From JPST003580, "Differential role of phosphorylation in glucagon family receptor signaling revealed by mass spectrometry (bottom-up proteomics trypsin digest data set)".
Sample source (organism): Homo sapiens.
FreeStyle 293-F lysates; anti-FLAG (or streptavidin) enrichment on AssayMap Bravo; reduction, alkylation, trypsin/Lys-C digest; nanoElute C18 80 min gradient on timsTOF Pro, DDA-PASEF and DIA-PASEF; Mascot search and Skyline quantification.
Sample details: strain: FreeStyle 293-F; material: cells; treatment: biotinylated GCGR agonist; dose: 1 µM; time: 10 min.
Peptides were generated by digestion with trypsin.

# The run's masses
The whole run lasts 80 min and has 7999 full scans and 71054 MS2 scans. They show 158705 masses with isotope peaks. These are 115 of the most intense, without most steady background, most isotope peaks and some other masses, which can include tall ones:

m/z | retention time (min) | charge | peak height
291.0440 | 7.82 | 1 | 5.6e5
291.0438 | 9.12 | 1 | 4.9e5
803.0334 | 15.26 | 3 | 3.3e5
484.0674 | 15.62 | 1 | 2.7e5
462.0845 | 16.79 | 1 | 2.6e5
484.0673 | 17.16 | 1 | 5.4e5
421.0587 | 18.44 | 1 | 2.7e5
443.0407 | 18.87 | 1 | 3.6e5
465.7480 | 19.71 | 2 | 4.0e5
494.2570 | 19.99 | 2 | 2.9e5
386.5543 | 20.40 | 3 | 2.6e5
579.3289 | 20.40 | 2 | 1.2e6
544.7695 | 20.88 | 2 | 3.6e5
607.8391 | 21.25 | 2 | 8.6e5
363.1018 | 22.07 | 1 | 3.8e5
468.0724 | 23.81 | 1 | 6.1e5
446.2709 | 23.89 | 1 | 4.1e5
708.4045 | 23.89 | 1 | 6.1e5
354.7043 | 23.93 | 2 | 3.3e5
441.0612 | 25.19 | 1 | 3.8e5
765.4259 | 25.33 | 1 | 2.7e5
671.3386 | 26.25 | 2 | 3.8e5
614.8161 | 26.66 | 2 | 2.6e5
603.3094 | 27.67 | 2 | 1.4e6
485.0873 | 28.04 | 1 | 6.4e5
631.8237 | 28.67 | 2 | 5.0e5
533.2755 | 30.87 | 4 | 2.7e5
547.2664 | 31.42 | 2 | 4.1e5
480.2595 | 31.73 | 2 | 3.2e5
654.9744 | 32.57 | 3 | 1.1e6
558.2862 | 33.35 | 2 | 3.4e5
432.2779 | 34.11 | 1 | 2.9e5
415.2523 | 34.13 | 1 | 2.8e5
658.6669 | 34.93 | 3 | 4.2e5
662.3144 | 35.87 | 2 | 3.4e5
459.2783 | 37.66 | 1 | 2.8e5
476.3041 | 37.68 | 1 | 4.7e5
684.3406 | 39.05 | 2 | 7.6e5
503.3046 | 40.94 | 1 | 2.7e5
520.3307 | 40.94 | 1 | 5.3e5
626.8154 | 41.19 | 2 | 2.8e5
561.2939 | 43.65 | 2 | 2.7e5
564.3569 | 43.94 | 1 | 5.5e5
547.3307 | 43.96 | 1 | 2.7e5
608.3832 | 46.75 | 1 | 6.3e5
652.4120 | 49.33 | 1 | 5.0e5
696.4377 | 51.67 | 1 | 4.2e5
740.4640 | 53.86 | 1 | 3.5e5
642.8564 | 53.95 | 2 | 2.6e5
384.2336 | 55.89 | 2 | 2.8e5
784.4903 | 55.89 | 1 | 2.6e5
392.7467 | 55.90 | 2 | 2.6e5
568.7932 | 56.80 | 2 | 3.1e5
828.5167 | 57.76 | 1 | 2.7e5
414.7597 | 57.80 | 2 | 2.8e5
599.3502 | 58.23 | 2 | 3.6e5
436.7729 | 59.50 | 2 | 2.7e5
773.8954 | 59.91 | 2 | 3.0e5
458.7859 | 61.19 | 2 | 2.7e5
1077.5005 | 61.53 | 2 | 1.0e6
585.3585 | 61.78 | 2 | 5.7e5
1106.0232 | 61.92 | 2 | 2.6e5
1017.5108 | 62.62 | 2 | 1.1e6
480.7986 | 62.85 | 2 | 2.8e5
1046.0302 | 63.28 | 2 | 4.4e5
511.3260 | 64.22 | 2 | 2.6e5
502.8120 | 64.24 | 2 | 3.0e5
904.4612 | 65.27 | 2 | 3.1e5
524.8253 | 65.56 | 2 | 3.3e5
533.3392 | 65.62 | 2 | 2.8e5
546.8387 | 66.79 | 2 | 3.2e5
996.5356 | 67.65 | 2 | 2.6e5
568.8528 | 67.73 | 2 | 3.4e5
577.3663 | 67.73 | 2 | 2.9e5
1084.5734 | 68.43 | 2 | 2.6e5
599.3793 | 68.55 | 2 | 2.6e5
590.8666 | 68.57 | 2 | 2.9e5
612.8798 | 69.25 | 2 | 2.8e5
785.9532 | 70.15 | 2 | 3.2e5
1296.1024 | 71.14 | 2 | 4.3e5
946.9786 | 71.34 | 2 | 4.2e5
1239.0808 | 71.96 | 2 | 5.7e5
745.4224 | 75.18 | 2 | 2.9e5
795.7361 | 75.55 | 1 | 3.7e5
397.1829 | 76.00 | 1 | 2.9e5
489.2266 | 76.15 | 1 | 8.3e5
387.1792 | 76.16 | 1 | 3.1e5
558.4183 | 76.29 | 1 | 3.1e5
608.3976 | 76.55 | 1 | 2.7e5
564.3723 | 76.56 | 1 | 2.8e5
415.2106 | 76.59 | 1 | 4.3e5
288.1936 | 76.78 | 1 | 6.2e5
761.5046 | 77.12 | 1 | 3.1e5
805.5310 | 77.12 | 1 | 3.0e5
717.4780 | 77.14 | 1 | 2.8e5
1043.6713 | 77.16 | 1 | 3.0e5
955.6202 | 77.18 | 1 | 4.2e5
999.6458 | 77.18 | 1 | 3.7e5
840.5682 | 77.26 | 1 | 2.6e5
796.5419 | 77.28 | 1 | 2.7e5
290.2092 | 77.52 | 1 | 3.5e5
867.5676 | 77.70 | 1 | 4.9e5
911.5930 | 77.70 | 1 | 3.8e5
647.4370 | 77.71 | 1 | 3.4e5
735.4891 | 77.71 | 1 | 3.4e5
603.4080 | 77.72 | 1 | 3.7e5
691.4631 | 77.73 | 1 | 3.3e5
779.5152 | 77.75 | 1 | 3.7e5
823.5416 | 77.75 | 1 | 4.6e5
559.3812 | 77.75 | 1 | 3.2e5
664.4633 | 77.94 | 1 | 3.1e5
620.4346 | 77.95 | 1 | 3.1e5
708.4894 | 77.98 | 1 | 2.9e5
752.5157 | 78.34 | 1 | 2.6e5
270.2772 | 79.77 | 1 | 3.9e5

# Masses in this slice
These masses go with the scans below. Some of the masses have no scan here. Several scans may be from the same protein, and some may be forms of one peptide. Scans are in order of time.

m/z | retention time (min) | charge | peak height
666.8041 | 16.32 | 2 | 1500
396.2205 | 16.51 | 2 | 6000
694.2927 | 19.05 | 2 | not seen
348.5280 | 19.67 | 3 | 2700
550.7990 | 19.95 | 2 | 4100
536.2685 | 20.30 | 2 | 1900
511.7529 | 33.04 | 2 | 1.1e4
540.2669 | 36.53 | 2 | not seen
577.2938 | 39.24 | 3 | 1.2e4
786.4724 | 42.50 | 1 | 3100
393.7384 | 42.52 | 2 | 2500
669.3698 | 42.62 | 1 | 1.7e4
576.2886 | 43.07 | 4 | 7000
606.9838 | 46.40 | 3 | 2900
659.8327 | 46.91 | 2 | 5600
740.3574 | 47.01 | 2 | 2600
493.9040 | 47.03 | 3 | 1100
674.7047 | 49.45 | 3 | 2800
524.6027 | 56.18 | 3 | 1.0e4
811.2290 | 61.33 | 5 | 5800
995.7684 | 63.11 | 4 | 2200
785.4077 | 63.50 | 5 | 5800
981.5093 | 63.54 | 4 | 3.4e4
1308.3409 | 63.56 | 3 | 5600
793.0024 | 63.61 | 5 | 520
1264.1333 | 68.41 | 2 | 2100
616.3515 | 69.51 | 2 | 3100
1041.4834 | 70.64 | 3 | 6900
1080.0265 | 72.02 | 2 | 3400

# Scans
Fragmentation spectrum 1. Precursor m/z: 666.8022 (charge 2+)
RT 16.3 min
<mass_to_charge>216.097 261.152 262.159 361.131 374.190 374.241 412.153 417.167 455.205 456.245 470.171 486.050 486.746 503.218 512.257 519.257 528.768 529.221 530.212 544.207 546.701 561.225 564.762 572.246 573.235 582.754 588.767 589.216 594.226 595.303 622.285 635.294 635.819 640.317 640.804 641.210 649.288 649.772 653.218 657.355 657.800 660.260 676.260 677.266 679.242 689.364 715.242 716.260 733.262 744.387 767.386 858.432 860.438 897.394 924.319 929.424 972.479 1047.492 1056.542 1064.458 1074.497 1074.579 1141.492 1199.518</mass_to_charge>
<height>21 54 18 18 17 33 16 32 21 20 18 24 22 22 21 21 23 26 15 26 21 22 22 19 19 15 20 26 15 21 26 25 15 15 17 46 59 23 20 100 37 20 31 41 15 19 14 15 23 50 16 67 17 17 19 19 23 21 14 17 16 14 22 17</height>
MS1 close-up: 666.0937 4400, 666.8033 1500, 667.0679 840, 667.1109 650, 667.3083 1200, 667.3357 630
Putative IDs:
1) [Carbamidomethyl]-SDTNNSGPEINK - 0.70
From: Probable helicase with zinc finger domain (HELZ, P42694), if the peptide is right
Peak annotations:
* 657.355 = y6
* 858.432 = y8
* 261.152 = y2
* 744.387 = y7
* 657.800 = precursor-H2O^2+
* 374.241 = y3
* 676.260 = b6
* 589.216 = b5
* 733.262 = b7
* 972.479 = y9
* 486.746 = y9^2+
* 561.225 = a5
* 361.131 = b3
* 716.260 = b7-NH3

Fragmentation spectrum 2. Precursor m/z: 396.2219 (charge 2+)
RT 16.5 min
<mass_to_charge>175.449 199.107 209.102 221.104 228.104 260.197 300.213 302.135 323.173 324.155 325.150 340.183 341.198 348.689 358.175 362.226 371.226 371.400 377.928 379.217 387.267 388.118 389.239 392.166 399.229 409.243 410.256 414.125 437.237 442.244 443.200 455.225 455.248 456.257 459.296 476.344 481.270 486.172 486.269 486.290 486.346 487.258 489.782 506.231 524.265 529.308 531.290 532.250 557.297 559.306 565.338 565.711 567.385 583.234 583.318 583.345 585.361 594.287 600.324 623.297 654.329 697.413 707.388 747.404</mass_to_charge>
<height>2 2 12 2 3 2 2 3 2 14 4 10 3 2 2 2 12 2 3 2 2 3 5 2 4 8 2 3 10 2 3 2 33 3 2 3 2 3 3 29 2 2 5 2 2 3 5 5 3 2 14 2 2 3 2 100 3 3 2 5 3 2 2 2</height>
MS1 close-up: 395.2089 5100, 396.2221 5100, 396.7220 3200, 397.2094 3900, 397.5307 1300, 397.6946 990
Putative IDs:
1) AHPPELK - 0.99
From: Putative small nuclear ribonucleoprotein G-like protein 15 (SNRPGP15, A8MWD9) (or a close relative)
Peak annotations:
* 583.345 = y5
* 486.290 = y4
* 565.338 = y5-H2O
* 324.155 = internal PPE
* 209.102 = b2
* 371.226 = y3-H2O
* 340.183 = internal PEL
* 437.237 = internal PPEL
* 389.239 = y3
* 532.250 = b5
* 260.197 = y2
* 323.173 = b6^2+

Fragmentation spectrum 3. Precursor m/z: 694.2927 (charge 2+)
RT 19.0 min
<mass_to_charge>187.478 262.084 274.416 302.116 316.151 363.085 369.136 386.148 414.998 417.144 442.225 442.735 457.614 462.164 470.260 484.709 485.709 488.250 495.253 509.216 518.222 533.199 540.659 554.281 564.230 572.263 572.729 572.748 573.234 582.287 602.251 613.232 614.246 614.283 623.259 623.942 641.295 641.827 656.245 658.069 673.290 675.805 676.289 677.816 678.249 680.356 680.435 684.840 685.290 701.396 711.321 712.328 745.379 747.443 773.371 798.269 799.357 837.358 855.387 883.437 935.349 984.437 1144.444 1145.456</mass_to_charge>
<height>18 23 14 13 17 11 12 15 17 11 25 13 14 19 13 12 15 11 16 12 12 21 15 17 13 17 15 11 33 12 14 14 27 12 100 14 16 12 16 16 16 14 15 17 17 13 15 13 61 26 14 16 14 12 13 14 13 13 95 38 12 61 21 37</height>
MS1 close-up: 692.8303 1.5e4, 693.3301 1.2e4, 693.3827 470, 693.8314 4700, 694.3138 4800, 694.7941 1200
Putative IDs:
1) AATC[Carbamidomethyl]EGSESSGFGK - 0.99
From: Centrosomal protein of 131 kDa (CEP131, Q9UPN4)
Peak annotations:
* 623.259 = y12^2+
* 855.387 = y9
* 685.290 = precursor-H2O^2+
* 984.437 = y10
* 614.246 = y12-H2O^2+
* 1144.444 = y11
* 533.199 = b5
* 462.164 = internal ATC[Carbamidomethyl]E
* 495.253 = y5
* 572.729 = y11^2+
* 386.148 = b4-H2O
* 711.321 = y7
* 564.230 = y11-NH3^2+
* 837.358 = y9-H2O
* 582.287 = y6

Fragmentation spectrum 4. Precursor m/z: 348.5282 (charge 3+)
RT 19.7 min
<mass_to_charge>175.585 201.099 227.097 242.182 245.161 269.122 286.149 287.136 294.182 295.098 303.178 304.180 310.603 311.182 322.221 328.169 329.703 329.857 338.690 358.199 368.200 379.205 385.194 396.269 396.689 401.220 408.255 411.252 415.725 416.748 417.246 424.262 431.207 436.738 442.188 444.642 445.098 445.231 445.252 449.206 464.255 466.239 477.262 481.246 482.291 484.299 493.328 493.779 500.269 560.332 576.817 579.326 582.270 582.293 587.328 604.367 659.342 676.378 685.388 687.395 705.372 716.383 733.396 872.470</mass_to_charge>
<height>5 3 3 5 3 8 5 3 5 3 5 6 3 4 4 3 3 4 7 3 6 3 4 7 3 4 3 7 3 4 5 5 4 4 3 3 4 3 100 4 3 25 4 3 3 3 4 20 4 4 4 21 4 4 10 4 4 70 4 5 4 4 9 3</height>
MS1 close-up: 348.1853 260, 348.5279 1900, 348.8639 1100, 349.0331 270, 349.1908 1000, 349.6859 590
Putative IDs:
1) GPGRPLYQR - 0.99
From: Probable helicase with zinc finger domain (HELZ, P42694)
Peak annotations:
* 445.252 = y7^2+
* 676.378 = y5
* 466.239 = y3
* 579.326 = y4
* 493.779 = y8^2+
* 338.690 = y5^2+
* 368.200 = b4
* 303.178 = y2
* 286.149 = y2-NH3
* 436.738 = y7-NH3^2+
* 449.206 = y3-NH3
* 659.342 = y5-NH3
* 560.332 = b6-H2O
* 311.182 = internal PGR
* 416.748 = y6^2+
* 872.470 = y7-NH3

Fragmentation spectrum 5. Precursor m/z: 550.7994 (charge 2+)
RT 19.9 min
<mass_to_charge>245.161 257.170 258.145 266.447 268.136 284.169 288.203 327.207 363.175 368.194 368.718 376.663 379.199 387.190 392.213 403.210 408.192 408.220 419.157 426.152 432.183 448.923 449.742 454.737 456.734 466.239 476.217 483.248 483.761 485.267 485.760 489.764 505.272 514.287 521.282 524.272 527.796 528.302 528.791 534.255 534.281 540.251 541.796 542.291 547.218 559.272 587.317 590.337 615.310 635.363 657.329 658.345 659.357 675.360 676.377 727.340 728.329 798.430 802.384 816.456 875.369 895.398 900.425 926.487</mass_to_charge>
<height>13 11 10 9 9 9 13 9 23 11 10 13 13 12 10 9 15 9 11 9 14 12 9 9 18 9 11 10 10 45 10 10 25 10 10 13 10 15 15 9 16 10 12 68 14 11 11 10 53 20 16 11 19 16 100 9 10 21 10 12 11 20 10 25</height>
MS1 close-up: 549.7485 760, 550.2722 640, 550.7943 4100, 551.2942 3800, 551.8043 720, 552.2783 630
Putative IDs:
1) [Carbamidomethyl]-GPGRPLYQR - 0.35
From: Probable helicase with zinc finger domain (HELZ, P42694), if the peptide is right
Peak annotations:
* 676.377 = y5
* 542.291 = precursor-NH3^2+
* 485.267 = y8-NH3^2+
* 926.487 = b8
* 798.430 = b7
* 635.363 = b6
* 659.357 = y5-NH3
* 541.796 = precursor-H2O^2+
* 454.737 = b8-H2O^2+
* 466.239 = y3

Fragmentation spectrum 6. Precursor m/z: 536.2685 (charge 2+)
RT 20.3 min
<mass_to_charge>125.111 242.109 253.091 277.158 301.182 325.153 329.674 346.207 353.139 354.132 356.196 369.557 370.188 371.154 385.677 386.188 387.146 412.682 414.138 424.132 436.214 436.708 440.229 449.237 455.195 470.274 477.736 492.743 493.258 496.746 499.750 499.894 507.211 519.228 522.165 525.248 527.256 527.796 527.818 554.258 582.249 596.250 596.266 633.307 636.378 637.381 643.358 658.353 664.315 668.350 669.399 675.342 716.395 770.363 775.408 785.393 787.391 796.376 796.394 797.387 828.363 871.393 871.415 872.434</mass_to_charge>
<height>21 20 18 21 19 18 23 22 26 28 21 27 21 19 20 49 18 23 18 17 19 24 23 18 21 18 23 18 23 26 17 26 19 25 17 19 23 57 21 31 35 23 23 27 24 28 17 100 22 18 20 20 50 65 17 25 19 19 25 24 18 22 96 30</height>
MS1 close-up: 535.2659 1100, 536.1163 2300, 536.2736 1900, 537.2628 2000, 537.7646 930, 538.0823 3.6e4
Putative IDs:
1) SITHDIEEK - 0.99
From: Septin-9 (SEPTIN9, Q9UHD8)
Peak annotations:
* 871.415 = y7
* 770.363 = y6
* 554.258 = b5
* 633.307 = y5
* 527.256 = precursor-H2O^2+
* 436.214 = y7^2+
* 796.376 = b7

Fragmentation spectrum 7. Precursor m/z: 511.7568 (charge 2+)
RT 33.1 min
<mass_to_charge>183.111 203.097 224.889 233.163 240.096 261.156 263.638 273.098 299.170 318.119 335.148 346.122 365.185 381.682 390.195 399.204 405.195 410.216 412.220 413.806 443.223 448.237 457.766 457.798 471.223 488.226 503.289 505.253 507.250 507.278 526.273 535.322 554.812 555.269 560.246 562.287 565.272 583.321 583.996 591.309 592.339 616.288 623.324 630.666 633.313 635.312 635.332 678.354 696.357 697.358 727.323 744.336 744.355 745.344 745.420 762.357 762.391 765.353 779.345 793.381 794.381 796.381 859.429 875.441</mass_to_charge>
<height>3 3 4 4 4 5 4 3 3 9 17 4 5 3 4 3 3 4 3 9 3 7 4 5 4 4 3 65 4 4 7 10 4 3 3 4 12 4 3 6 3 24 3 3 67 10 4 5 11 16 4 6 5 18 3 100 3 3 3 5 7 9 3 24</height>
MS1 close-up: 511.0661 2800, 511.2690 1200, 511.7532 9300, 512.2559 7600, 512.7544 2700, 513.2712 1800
Putative IDs:
1) FLEQGIC[Carbamidomethyl]R - 0.99
From: Probable helicase with zinc finger domain (HELZ, P42694)
Peak annotations:
* 762.357 = y6
* 633.313 = y5
* 505.253 = y4
* 875.441 = y7
* 616.288 = y5-NH3
* 335.148 = y2
* 318.119 = y2-NH3
* 448.237 = y3
* 744.336 = y6-H2O
* 261.156 = b2
* 233.163 = a2
* 488.226 = y4-NH3
* 390.195 = b3
* 299.170 = internal QGI
* 381.682 = y6^2+

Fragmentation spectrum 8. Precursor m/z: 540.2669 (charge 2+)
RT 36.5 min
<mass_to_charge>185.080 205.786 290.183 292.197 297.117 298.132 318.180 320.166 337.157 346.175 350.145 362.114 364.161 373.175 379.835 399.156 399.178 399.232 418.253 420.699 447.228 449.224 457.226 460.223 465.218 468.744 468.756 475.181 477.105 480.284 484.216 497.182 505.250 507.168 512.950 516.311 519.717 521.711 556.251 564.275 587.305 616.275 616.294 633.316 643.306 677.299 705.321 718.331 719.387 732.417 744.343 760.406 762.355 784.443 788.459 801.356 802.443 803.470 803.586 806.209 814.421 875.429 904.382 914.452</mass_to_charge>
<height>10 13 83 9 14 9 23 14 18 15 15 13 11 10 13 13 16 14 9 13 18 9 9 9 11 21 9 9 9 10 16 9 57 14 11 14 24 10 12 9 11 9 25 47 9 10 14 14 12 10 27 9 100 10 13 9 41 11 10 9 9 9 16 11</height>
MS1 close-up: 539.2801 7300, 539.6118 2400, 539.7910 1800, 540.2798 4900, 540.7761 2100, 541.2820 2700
Compared with scan 7, the neutral mass is about 57.02 Da heavier. Recurring here: scan 7's y4, y5, y6 and y7. Shifted by that mass: that scan's b2 to 318.180.
Putative IDs:
1) [Carbamidomethyl]-FLEQGIC[Carbamidomethyl]R - 0.85
From: Probable helicase with zinc finger domain (HELZ, P42694)
Peak annotations:
* 762.355 = y6
* 290.183 = a2
* 505.250 = y4
* 633.316 = y5
* 744.343 = y6-H2O
* 616.294 = y5-NH3
* 318.180 = b2
* 447.228 = b3
* 373.175 = y6-NH3^2+
* 875.429 = y7

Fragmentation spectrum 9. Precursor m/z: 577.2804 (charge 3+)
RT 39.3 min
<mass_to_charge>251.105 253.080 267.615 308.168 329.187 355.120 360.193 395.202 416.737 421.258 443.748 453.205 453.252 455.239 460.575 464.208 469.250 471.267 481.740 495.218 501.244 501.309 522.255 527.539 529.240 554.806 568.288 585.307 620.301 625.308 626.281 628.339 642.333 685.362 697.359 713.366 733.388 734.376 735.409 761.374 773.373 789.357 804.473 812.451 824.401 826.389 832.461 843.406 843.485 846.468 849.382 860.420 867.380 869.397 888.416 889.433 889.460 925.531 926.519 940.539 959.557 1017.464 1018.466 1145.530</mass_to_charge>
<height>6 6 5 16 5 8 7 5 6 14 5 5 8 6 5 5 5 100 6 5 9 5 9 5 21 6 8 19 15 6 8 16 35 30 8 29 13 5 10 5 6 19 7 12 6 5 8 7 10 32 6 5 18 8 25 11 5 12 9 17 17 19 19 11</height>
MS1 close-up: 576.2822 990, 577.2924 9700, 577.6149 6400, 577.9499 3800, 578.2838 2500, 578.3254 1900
Putative IDs:
1) DYLHPYVEAGNPQAR - 0.99
From: Probable helicase with zinc finger domain (HELZ, P42694)
Peak annotations:
* 471.267 = y4
* 642.333 = y6
* 713.366 = y7
* 888.416 = b7
* 529.240 = b4
* 1018.466 = b8 M+1
* 585.307 = y5
* 789.357 = b6
* 1017.464 = b8
* 1145.530 = b10
* 501.244 = a4
* 626.281 = b5
* 453.252 = y4-H2O
* 568.288 = y5-NH3
* 360.193 = internal PYV
* 625.308 = y6-NH3
* 824.401 = y8-H2O
* 251.105 = a2

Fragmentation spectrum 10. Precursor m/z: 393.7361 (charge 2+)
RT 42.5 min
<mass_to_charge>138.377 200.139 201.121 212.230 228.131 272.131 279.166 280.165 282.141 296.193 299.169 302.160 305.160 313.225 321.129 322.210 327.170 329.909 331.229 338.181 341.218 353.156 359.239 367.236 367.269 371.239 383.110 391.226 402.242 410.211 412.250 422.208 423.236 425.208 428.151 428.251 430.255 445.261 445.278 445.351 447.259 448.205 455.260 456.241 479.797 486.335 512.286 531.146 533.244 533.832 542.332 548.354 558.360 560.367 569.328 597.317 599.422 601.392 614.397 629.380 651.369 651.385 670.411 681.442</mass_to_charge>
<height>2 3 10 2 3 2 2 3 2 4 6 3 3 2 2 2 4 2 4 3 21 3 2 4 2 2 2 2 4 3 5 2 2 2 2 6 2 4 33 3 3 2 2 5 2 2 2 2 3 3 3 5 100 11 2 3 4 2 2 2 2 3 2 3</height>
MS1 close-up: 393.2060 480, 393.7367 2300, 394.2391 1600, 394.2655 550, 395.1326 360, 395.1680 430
Putative IDs:
1) DLINLAK - 0.90
From: rRNA 2'-O-methyltransferase fibrillarin (FBL, P22087)
Peak annotations:
* 558.360 = y5
* 445.278 = y4
* 341.218 = internal LIN
* 201.121 = a2
* 428.251 = y4-NH3
* 299.169 = internal NLA
* 456.241 = b4
* 331.229 = y3
* 200.139 = y2-H2O
* 569.328 = b5
* 313.225 = y3-H2O

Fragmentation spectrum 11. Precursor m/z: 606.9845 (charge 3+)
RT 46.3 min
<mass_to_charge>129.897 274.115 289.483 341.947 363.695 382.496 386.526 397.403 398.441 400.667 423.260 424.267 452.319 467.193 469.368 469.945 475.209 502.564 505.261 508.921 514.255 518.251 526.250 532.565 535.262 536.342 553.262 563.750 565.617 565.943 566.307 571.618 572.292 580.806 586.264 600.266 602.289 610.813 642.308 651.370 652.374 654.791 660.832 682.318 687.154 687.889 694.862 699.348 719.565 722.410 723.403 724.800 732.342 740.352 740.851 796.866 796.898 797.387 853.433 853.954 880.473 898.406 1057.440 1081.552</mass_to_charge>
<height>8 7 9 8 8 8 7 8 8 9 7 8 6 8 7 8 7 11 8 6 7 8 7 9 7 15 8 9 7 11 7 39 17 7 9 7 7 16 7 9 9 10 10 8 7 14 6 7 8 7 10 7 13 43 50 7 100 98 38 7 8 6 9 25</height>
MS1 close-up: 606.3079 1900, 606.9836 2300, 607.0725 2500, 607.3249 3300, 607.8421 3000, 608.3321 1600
Putative IDs:
1) ILIC[Carbamidomethyl]THSNSAADLYIK - 0.99
From: Probable helicase with zinc finger domain (HELZ, P42694)
Peak annotations:
* 796.898 = y14^2+
* 740.851 = y13^2+ M+1
* 740.352 = y13^2+
* 853.433 = y15^2+
* 1081.552 = y10
* 536.342 = y4
* 651.370 = y5
* 880.473 = y8
* 722.410 = y6
* 642.308 = b12^2+
* 423.260 = y3

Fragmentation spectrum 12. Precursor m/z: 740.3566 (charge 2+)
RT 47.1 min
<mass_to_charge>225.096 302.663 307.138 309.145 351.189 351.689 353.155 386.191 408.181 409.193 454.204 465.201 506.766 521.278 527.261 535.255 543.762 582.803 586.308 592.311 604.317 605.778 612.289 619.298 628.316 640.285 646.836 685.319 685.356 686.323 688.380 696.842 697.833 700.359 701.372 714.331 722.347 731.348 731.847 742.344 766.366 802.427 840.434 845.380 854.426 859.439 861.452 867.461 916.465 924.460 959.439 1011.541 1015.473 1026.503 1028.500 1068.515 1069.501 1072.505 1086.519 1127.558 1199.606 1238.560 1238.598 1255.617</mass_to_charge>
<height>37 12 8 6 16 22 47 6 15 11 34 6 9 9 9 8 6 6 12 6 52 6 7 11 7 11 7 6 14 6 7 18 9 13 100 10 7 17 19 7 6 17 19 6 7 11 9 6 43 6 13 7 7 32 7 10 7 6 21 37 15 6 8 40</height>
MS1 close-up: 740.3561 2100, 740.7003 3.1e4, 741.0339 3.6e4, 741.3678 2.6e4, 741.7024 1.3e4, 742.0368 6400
Putative IDs:
1) SHQTWTFALTC[Carbamidomethyl]K - 0.99
From: Probable helicase with zinc finger domain (HELZ, P42694)
Peak annotations:
* 353.155 = b3
* 1255.617 = y10
* 1127.558 = y9
* 225.096 = b2
* 454.204 = b4
* 1026.503 = y8
* 840.434 = y7
* 731.847 = precursor-NH3^2+
* 696.842 = y11^2+
* 731.348 = precursor-H2O^2+
* 959.439 = b8
* 619.298 = y10-H2O^2+
* 640.285 = b5
* 521.278 = y4
* 1238.598 = y10-NH3
* 307.138 = y2
* 722.347 = y6-NH3
* 612.289 = a5
* 628.316 = y10^2+
* 1072.505 = b9
* 592.311 = y5

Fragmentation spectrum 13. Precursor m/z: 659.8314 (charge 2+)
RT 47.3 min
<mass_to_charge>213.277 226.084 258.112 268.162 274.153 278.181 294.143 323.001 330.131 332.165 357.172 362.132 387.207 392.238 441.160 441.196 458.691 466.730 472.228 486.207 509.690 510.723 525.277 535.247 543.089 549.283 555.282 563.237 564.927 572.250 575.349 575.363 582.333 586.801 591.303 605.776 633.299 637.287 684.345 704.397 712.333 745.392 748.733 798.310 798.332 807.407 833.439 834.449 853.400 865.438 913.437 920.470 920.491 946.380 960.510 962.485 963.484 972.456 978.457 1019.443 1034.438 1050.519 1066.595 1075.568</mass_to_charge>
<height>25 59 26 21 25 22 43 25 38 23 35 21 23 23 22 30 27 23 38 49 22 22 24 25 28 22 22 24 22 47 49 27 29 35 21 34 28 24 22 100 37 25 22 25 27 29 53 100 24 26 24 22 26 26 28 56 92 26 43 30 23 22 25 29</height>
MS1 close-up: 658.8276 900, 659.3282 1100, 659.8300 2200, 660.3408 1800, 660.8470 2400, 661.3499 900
Putative IDs:
1) ENLEEEAIIMK - 0.90
From: NADH dehydrogenase [ubiquinone] 1 alpha subcomplex subunit 13 (NDUFA13, Q9P0J0)
Peak annotations:
* 704.397 = y6
* 226.084 = b2-H2O
* 962.485 = y8
* 833.439 = y7
* 330.131 = internal EEA
* 357.172 = b3
* 586.801 = y10-NH3^2+
* 1075.568 = y9
* 575.363 = y5
* 798.310 = b7-NH3

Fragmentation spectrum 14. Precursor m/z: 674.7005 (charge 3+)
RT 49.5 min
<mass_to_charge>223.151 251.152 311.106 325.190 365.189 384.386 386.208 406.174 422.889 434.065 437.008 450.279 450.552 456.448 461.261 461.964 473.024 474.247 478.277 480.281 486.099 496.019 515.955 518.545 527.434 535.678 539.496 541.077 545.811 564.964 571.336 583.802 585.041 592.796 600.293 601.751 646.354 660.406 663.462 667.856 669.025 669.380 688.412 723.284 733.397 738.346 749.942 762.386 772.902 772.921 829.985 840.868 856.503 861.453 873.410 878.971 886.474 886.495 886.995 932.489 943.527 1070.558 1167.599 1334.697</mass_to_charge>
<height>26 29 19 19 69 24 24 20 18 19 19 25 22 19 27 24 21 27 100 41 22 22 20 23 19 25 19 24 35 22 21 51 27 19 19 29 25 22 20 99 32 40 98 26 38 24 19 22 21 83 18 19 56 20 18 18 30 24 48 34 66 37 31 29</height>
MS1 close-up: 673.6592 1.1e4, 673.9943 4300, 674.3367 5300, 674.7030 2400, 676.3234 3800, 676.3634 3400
Putative IDs:
1) HINLPLPAPHAQYAIPNR - 0.99
From: Probable helicase with zinc finger domain (HELZ, P42694)
Peak annotations:
* 478.277 = b4
* 667.856 = y12^2+
* 688.412 = b6
* 772.921 = y14^2+
* 365.189 = b3
* 856.503 = b8
* 583.802 = y10^2+
* 733.397 = y6
* 545.811 = b10^2+
* 932.489 = y8
* 669.025 = precursor-NH3^3+
* 886.474 = y16^2+
* 251.152 = b2
* 1334.697 = y12
* 474.247 = internal PAPHA
* 223.151 = a2
* 450.279 = a4
* 386.208 = y3
* 861.453 = y7

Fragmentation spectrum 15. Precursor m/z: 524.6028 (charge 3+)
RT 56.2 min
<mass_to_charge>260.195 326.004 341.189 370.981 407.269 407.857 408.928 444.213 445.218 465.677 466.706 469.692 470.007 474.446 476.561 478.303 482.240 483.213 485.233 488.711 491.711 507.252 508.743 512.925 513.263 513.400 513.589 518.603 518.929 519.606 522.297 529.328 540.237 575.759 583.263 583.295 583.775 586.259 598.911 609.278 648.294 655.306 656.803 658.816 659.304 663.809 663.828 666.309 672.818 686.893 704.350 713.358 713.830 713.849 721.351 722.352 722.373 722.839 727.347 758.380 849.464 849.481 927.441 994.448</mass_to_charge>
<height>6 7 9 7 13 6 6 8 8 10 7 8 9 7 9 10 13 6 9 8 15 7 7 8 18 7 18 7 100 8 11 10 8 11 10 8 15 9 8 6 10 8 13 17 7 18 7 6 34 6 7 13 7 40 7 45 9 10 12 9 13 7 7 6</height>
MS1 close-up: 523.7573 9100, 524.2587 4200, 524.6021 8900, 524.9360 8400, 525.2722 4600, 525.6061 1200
Putative IDs:
1) KVESLQEEIAFLK plus a calcium ion in place of two protons (+37.947 Da), site not determined - 0.90
From: Vimentin (VIM, P08670)
Peak annotations:
* 518.929 = precursor-NH3^3+
* 722.352 = y12^2+
* 713.849 = y12-NH3^2+
* 672.818 = y11^2+
* 663.809 = y11-H2O^2+
* 713.358 = b12^2+
* 656.803 = b11^2+
* 407.269 = y3
* 583.263 = b10^2+
* 478.303 = y4
* 648.294 = b11-NH3^2+
* 758.380 = y6
* 444.213 = y7^2+
* 704.350 = b12-H2O^2+
* 518.603 = precursor-H2O^3+
* 260.195 = y2

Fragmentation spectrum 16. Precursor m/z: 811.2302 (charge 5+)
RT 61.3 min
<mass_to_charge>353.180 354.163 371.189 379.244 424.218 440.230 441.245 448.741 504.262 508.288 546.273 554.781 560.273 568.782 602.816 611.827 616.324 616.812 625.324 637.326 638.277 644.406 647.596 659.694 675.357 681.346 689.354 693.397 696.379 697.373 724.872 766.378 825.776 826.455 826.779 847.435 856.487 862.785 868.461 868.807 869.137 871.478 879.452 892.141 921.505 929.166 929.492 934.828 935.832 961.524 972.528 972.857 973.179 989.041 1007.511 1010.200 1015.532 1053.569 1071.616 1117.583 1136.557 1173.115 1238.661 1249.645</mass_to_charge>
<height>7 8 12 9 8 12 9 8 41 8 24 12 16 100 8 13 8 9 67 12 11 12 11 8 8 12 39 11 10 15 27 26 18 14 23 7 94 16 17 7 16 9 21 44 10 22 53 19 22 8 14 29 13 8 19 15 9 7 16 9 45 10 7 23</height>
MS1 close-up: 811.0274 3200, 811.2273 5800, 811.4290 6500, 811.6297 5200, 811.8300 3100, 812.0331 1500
Putative IDs:
1) KLHEEEIQELQAQIQEQHVQIDVDVSKPDLTAALR picked at isotope +1 - 0.80
From: Vimentin (VIM, P08670), if the peptide is right
Peak annotations:
* 568.782 = b9^2+
* 856.487 = y8
* 625.324 = b10^2+
* 1136.557 = b9
* 892.141 = y24^3+
* 504.262 = b8^2+
* 689.354 = b11^2+
* 972.857 = y26^3+ M+1
* 724.872 = b12^2+
* 766.378 = b6
* 1249.645 = b10
* 879.452 = b7
* 934.828 = y25^3+
* 1007.511 = b8
* 825.776 = y22^3+
* 868.461 = y23^3+
* 560.273 = b9-NH3^2+
* 1071.616 = y10
* 972.528 = y26^3+
* 440.230 = b7^2+
* 637.326 = b5
* 644.406 = y6
* 1173.115 = y21-NH3^2+
* 441.245 = internal LQAQ
* 1117.583 = y20^2+
* 379.244 = b3
* 616.812 = b10-NH3^2+
* 1015.532 = y27^3+
* 659.694 = y18^3+
* 616.324 = b10-H2O^2+
* 508.288 = b4
* 989.041 = y18^2+

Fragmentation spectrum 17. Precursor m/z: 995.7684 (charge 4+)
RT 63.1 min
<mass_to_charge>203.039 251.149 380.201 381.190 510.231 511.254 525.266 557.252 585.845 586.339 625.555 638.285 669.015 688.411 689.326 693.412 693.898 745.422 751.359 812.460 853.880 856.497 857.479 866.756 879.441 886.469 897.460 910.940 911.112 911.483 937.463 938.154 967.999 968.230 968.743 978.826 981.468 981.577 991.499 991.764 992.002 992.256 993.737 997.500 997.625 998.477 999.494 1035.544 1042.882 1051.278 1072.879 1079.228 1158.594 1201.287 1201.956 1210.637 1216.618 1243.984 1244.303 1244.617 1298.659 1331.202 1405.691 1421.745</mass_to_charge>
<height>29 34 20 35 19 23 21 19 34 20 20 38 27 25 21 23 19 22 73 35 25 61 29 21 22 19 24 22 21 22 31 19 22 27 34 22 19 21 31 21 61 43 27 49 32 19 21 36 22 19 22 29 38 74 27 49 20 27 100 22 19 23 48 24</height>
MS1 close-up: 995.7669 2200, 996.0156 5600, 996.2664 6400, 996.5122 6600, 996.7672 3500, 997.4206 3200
Putative IDs: no peptide assigned

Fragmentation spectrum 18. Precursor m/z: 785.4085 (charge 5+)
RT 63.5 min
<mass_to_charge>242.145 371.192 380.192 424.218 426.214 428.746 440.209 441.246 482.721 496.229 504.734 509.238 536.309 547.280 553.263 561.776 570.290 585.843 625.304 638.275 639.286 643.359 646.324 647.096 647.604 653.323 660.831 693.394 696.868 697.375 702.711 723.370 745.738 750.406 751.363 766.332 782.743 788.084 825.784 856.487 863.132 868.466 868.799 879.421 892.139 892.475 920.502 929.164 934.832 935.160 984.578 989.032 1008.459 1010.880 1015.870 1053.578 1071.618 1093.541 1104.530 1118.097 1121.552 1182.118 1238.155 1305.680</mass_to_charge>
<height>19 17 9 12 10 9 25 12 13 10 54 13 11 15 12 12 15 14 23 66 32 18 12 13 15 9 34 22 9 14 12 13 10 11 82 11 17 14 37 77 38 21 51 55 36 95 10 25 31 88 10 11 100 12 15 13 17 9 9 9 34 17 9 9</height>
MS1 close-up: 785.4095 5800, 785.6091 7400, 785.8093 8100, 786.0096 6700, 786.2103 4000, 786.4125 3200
Putative IDs:
1) LHEEEIQELQAQIQEQHVQIDVDVSKPDLTAALR - 0.99
From: Vimentin (VIM, P08670)
Peak annotations:
* 1008.459 = b8
* 892.475 = y24^3+ M+1
* 935.160 = y25^3+ M+1
* 751.363 = b6
* 856.487 = y8
* 638.275 = b5
* 879.421 = b7
* 504.734 = b8^2+
* 868.799 = y23^3+ M+1
* 825.784 = y22^3+
* 892.139 = y24^3+
* 1121.552 = b9
* 660.831 = b11^2+
* 934.832 = y25^3+
* 440.209 = b7^2+
* 625.304 = b10^2+
* 868.466 = y23^3+
* 643.359 = y12^2+
* 371.192 = internal EIQ
* 1071.618 = y10
* 788.084 = y21^3+
* 585.843 = y11^2+
* 723.370 = a6
* 509.238 = b4
* 441.246 = internal LQAQ
* 536.309 = y10^2+
* 750.406 = y14^2+
* 989.032 = y18^2+
* 984.578 = y9
* 920.502 = y17^2+
* 496.229 = b8-NH3^2+
* 428.746 = y8^2+
* 380.192 = b3
* 1104.530 = b9-NH3
* 1238.155 = y22^2+

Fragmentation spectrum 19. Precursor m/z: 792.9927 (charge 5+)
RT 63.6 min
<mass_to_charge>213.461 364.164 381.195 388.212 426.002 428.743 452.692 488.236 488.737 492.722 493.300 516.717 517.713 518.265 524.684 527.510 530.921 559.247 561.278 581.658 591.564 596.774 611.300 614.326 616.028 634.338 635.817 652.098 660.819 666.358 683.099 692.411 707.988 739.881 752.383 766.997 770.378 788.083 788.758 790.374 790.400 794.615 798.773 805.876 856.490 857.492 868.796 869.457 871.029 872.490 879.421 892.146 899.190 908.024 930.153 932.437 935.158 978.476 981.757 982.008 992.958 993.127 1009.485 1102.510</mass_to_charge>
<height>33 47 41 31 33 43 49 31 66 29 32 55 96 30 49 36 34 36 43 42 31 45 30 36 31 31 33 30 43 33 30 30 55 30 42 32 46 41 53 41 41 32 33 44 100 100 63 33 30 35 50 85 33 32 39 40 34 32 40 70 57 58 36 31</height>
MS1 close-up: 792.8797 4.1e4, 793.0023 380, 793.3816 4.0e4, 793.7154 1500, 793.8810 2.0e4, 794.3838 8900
Putative IDs: none found

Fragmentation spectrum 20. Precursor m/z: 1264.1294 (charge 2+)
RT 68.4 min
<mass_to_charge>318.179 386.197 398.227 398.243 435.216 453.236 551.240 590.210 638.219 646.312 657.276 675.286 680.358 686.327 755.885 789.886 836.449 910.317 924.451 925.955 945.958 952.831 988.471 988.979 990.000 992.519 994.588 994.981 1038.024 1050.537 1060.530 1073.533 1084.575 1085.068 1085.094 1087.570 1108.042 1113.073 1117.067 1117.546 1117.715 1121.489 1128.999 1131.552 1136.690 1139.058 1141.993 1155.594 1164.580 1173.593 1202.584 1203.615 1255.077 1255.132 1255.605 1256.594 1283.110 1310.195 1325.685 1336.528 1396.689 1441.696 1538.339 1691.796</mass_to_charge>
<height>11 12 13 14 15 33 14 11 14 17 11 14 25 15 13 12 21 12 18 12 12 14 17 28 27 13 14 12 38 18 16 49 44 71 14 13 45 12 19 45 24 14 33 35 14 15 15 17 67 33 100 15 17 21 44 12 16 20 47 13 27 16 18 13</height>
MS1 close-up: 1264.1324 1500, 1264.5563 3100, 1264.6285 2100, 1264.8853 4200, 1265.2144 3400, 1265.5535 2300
Putative IDs:
1) VYTADPYHALAPAASYGVGAVASLY - 0.90
From: RNA binding protein fox-1 homolog 2 (RBFOX2, O43251)
Peak annotations:
* 1202.584 = b11
* 1164.580 = b24-H2O^2+
* 1073.533 = b22^2+
* 1325.685 = y14
* 1108.042 = b23-H2O^2+
* 1255.605 = precursor-NH3^2+
* 1038.024 = b21^2+
* 1131.552 = b10
* 1173.593 = b24^2+
* 453.236 = y4
* 988.979 = b20^2+ M+1
* 1396.689 = y15
* 680.358 = y7
* 836.449 = y9
* 1255.132 = precursor-H2O^2+
* 1117.067 = b23^2+
* 924.451 = b18^2+
* 988.471 = b20^2+
* 1441.696 = b14
* 435.216 = b4
* 755.885 = b15-H2O^2+
* 1691.796 = b16

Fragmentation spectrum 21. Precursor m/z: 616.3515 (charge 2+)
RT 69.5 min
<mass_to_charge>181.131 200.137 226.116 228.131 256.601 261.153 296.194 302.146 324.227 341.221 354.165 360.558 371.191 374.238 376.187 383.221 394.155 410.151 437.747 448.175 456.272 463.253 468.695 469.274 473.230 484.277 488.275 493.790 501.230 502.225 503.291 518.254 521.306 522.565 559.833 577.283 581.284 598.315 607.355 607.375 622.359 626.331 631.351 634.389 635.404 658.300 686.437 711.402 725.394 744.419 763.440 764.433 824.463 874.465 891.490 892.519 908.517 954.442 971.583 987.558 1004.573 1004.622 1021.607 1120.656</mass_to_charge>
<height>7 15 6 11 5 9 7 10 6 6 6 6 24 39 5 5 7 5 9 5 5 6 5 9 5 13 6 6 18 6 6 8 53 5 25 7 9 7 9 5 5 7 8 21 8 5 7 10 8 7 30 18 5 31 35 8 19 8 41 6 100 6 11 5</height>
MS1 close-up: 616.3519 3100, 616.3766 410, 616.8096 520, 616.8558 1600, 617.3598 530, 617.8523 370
Putative IDs:
1) [Carbamidomethyl]-GILQELFLNK - 0.70
From: Serine/threonine-protein phosphatase 1 regulatory subunit 10 (PPP1R10, Q96QC0), if the peptide is right
Peak annotations:
* 1004.573 = y8
* 521.306 = y4
* 374.238 = y3
* 891.490 = y7
* 874.465 = y7-NH3
* 763.440 = y6
* 371.191 = internal LQE
* 634.389 = y5
* 200.137 = a2
* 484.277 = internal ILQE
* 228.131 = b2
* 711.402 = b6
* 469.274 = b4
* 261.153 = y2
* 581.284 = b5-NH3
* 607.355 = precursor-H2O^2+
* 598.315 = b5
* 987.558 = y8-NH3
* 341.221 = b3
* 493.790 = y8-H2O^2+

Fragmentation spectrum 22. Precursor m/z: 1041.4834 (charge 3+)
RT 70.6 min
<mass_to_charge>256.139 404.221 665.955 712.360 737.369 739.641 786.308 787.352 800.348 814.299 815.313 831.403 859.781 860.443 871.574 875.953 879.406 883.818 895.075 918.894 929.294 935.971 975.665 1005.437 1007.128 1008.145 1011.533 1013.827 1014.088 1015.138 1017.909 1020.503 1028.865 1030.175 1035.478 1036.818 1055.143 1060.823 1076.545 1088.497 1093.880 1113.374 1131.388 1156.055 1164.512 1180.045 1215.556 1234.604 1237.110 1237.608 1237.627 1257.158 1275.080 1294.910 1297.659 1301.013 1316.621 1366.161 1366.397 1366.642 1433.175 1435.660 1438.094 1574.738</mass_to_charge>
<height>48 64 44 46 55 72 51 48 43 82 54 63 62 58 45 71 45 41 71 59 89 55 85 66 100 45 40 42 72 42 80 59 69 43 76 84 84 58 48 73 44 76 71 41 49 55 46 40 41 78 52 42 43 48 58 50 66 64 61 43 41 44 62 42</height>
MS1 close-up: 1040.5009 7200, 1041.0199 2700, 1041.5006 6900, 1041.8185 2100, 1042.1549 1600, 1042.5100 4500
Putative IDs:
1) DFEVC[Carbamidomethyl]YPEEPLRDWPEISLLTENDR - 0.90
From: Inactive ubiquitin thioesterase OTULINL (OTULINL, Q9NUU6)
Peak annotations:
* 814.299 = b6
* 1035.478 = precursor-H2O^3+
* 1088.497 = b17^2+
* 1316.621 = y21^2+
* 1366.161 = y22^2+
* 918.894 = b14^2+
* 860.443 = y7
* 1180.045 = b19-NH3^2+
* 786.308 = a6

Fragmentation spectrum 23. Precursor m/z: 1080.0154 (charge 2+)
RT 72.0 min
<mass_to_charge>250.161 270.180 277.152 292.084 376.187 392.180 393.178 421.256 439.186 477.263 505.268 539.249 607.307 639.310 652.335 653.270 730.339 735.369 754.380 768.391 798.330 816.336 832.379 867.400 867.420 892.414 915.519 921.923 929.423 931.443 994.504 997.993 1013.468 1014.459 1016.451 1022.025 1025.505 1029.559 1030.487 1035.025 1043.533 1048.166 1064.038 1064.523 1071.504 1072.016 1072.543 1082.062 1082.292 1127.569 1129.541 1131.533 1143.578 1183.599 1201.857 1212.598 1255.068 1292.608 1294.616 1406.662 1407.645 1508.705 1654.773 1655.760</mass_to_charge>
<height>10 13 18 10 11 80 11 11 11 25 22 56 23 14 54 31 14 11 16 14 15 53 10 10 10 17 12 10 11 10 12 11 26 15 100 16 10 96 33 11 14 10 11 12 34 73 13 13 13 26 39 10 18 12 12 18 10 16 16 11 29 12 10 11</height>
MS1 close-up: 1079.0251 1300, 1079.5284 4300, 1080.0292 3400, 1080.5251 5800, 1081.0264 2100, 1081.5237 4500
Putative IDs:
1) YLDLFTNYISLYNTC[Carbamidomethyl]MK - 0.99
From: ER lumen protein-retaining receptor 1 (KDELR1, P24390)
Peak annotations:
* 1016.451 = y8
* 392.180 = b3
* 652.335 = b5
* 816.336 = y6
* 1129.541 = y9
* 1071.504 = precursor-NH3^2+
* 1030.487 = b8
* 653.270 = y5
* 1013.468 = b8-NH3
* 505.268 = b4
* 1143.578 = b9
* 277.152 = b2
* 1212.598 = b10-H2O
* 1292.608 = y10
* 798.330 = y6-H2O
* 376.187 = internal DLF
* 735.369 = b6-H2O
* 1406.662 = y11
* 929.423 = y7
* 1654.773 = y13
* 867.420 = b7

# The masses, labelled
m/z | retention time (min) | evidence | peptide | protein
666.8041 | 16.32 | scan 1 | [Carbamidomethyl]-SDTNNSGPEINK (uncertain) | HELZ, if the peptide is right
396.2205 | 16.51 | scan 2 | AHPPELK | SNRPGP15 (or a close relative)
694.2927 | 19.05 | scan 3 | AATC[Carbamidomethyl]EGSESSGFGK | CEP131
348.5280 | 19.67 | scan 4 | GPGRPLYQR | HELZ
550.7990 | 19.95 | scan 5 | [Carbamidomethyl]-GPGRPLYQR (only a guess) | HELZ, if the peptide is right
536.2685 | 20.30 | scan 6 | SITHDIEEK | SEPTIN9
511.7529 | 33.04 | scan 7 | FLEQGIC[Carbamidomethyl]R | HELZ
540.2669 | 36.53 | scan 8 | [Carbamidomethyl]-FLEQGIC[Carbamidomethyl]R | HELZ
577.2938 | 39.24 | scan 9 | DYLHPYVEAGNPQAR | HELZ
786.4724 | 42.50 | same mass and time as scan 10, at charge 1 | DLINLAK | FBL
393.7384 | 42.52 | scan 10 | DLINLAK | FBL
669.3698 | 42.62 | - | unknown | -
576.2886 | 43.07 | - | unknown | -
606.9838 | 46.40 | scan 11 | ILIC[Carbamidomethyl]THSNSAADLYIK | HELZ
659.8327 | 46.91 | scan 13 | ENLEEEAIIMK | NDUFA13
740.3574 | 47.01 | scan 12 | SHQTWTFALTC[Carbamidomethyl]K | HELZ
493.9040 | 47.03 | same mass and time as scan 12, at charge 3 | SHQTWTFALTC[Carbamidomethyl]K | HELZ
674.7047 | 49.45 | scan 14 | HINLPLPAPHAQYAIPNR | HELZ
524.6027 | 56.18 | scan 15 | KVESLQEEIAFLK with a calcium ion in place of two protons (+37.947 Da) (unlocalised) | VIM
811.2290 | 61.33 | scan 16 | KLHEEEIQELQAQIQEQHVQIDVDVSKPDLTAALR picked at isotope +1 (uncertain) | VIM, if the peptide is right
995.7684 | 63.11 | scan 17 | unknown | -
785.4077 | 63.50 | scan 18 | LHEEEIQELQAQIQEQHVQIDVDVSKPDLTAALR | VIM
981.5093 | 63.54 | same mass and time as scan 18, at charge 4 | LHEEEIQELQAQIQEQHVQIDVDVSKPDLTAALR | VIM
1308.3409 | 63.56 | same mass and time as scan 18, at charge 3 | LHEEEIQELQAQIQEQHVQIDVDVSKPDLTAALR | VIM
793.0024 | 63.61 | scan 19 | unknown | -
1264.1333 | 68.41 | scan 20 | VYTADPYHALAPAASYGVGAVASLY | RBFOX2
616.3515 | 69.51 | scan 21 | [Carbamidomethyl]-GILQELFLNK (uncertain) | PPP1R10, if the peptide is right
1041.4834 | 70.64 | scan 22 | DFEVC[Carbamidomethyl]YPEEPLRDWPEISLLTENDR | OTULINL
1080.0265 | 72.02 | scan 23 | YLDLFTNYISLYNTC[Carbamidomethyl]MK | KDELR1

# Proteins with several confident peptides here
- Scans 4, 7, 8, 9, 11, 12 and 14: 6 peptides of Probable helicase with zinc finger domain (HELZ, P42694). These scans cover residues 187-194, 277-288, 693-723, 1341-1358 and 1752-1760 of its 1942 residues. Scans 1 and 5 may belong here too.
- Scans 15 and 18: 2 peptides of Vimentin (VIM, P08670). These scans cover residues 223-235 and 237-270 of its 466 residues. Scan 16 may belong here too.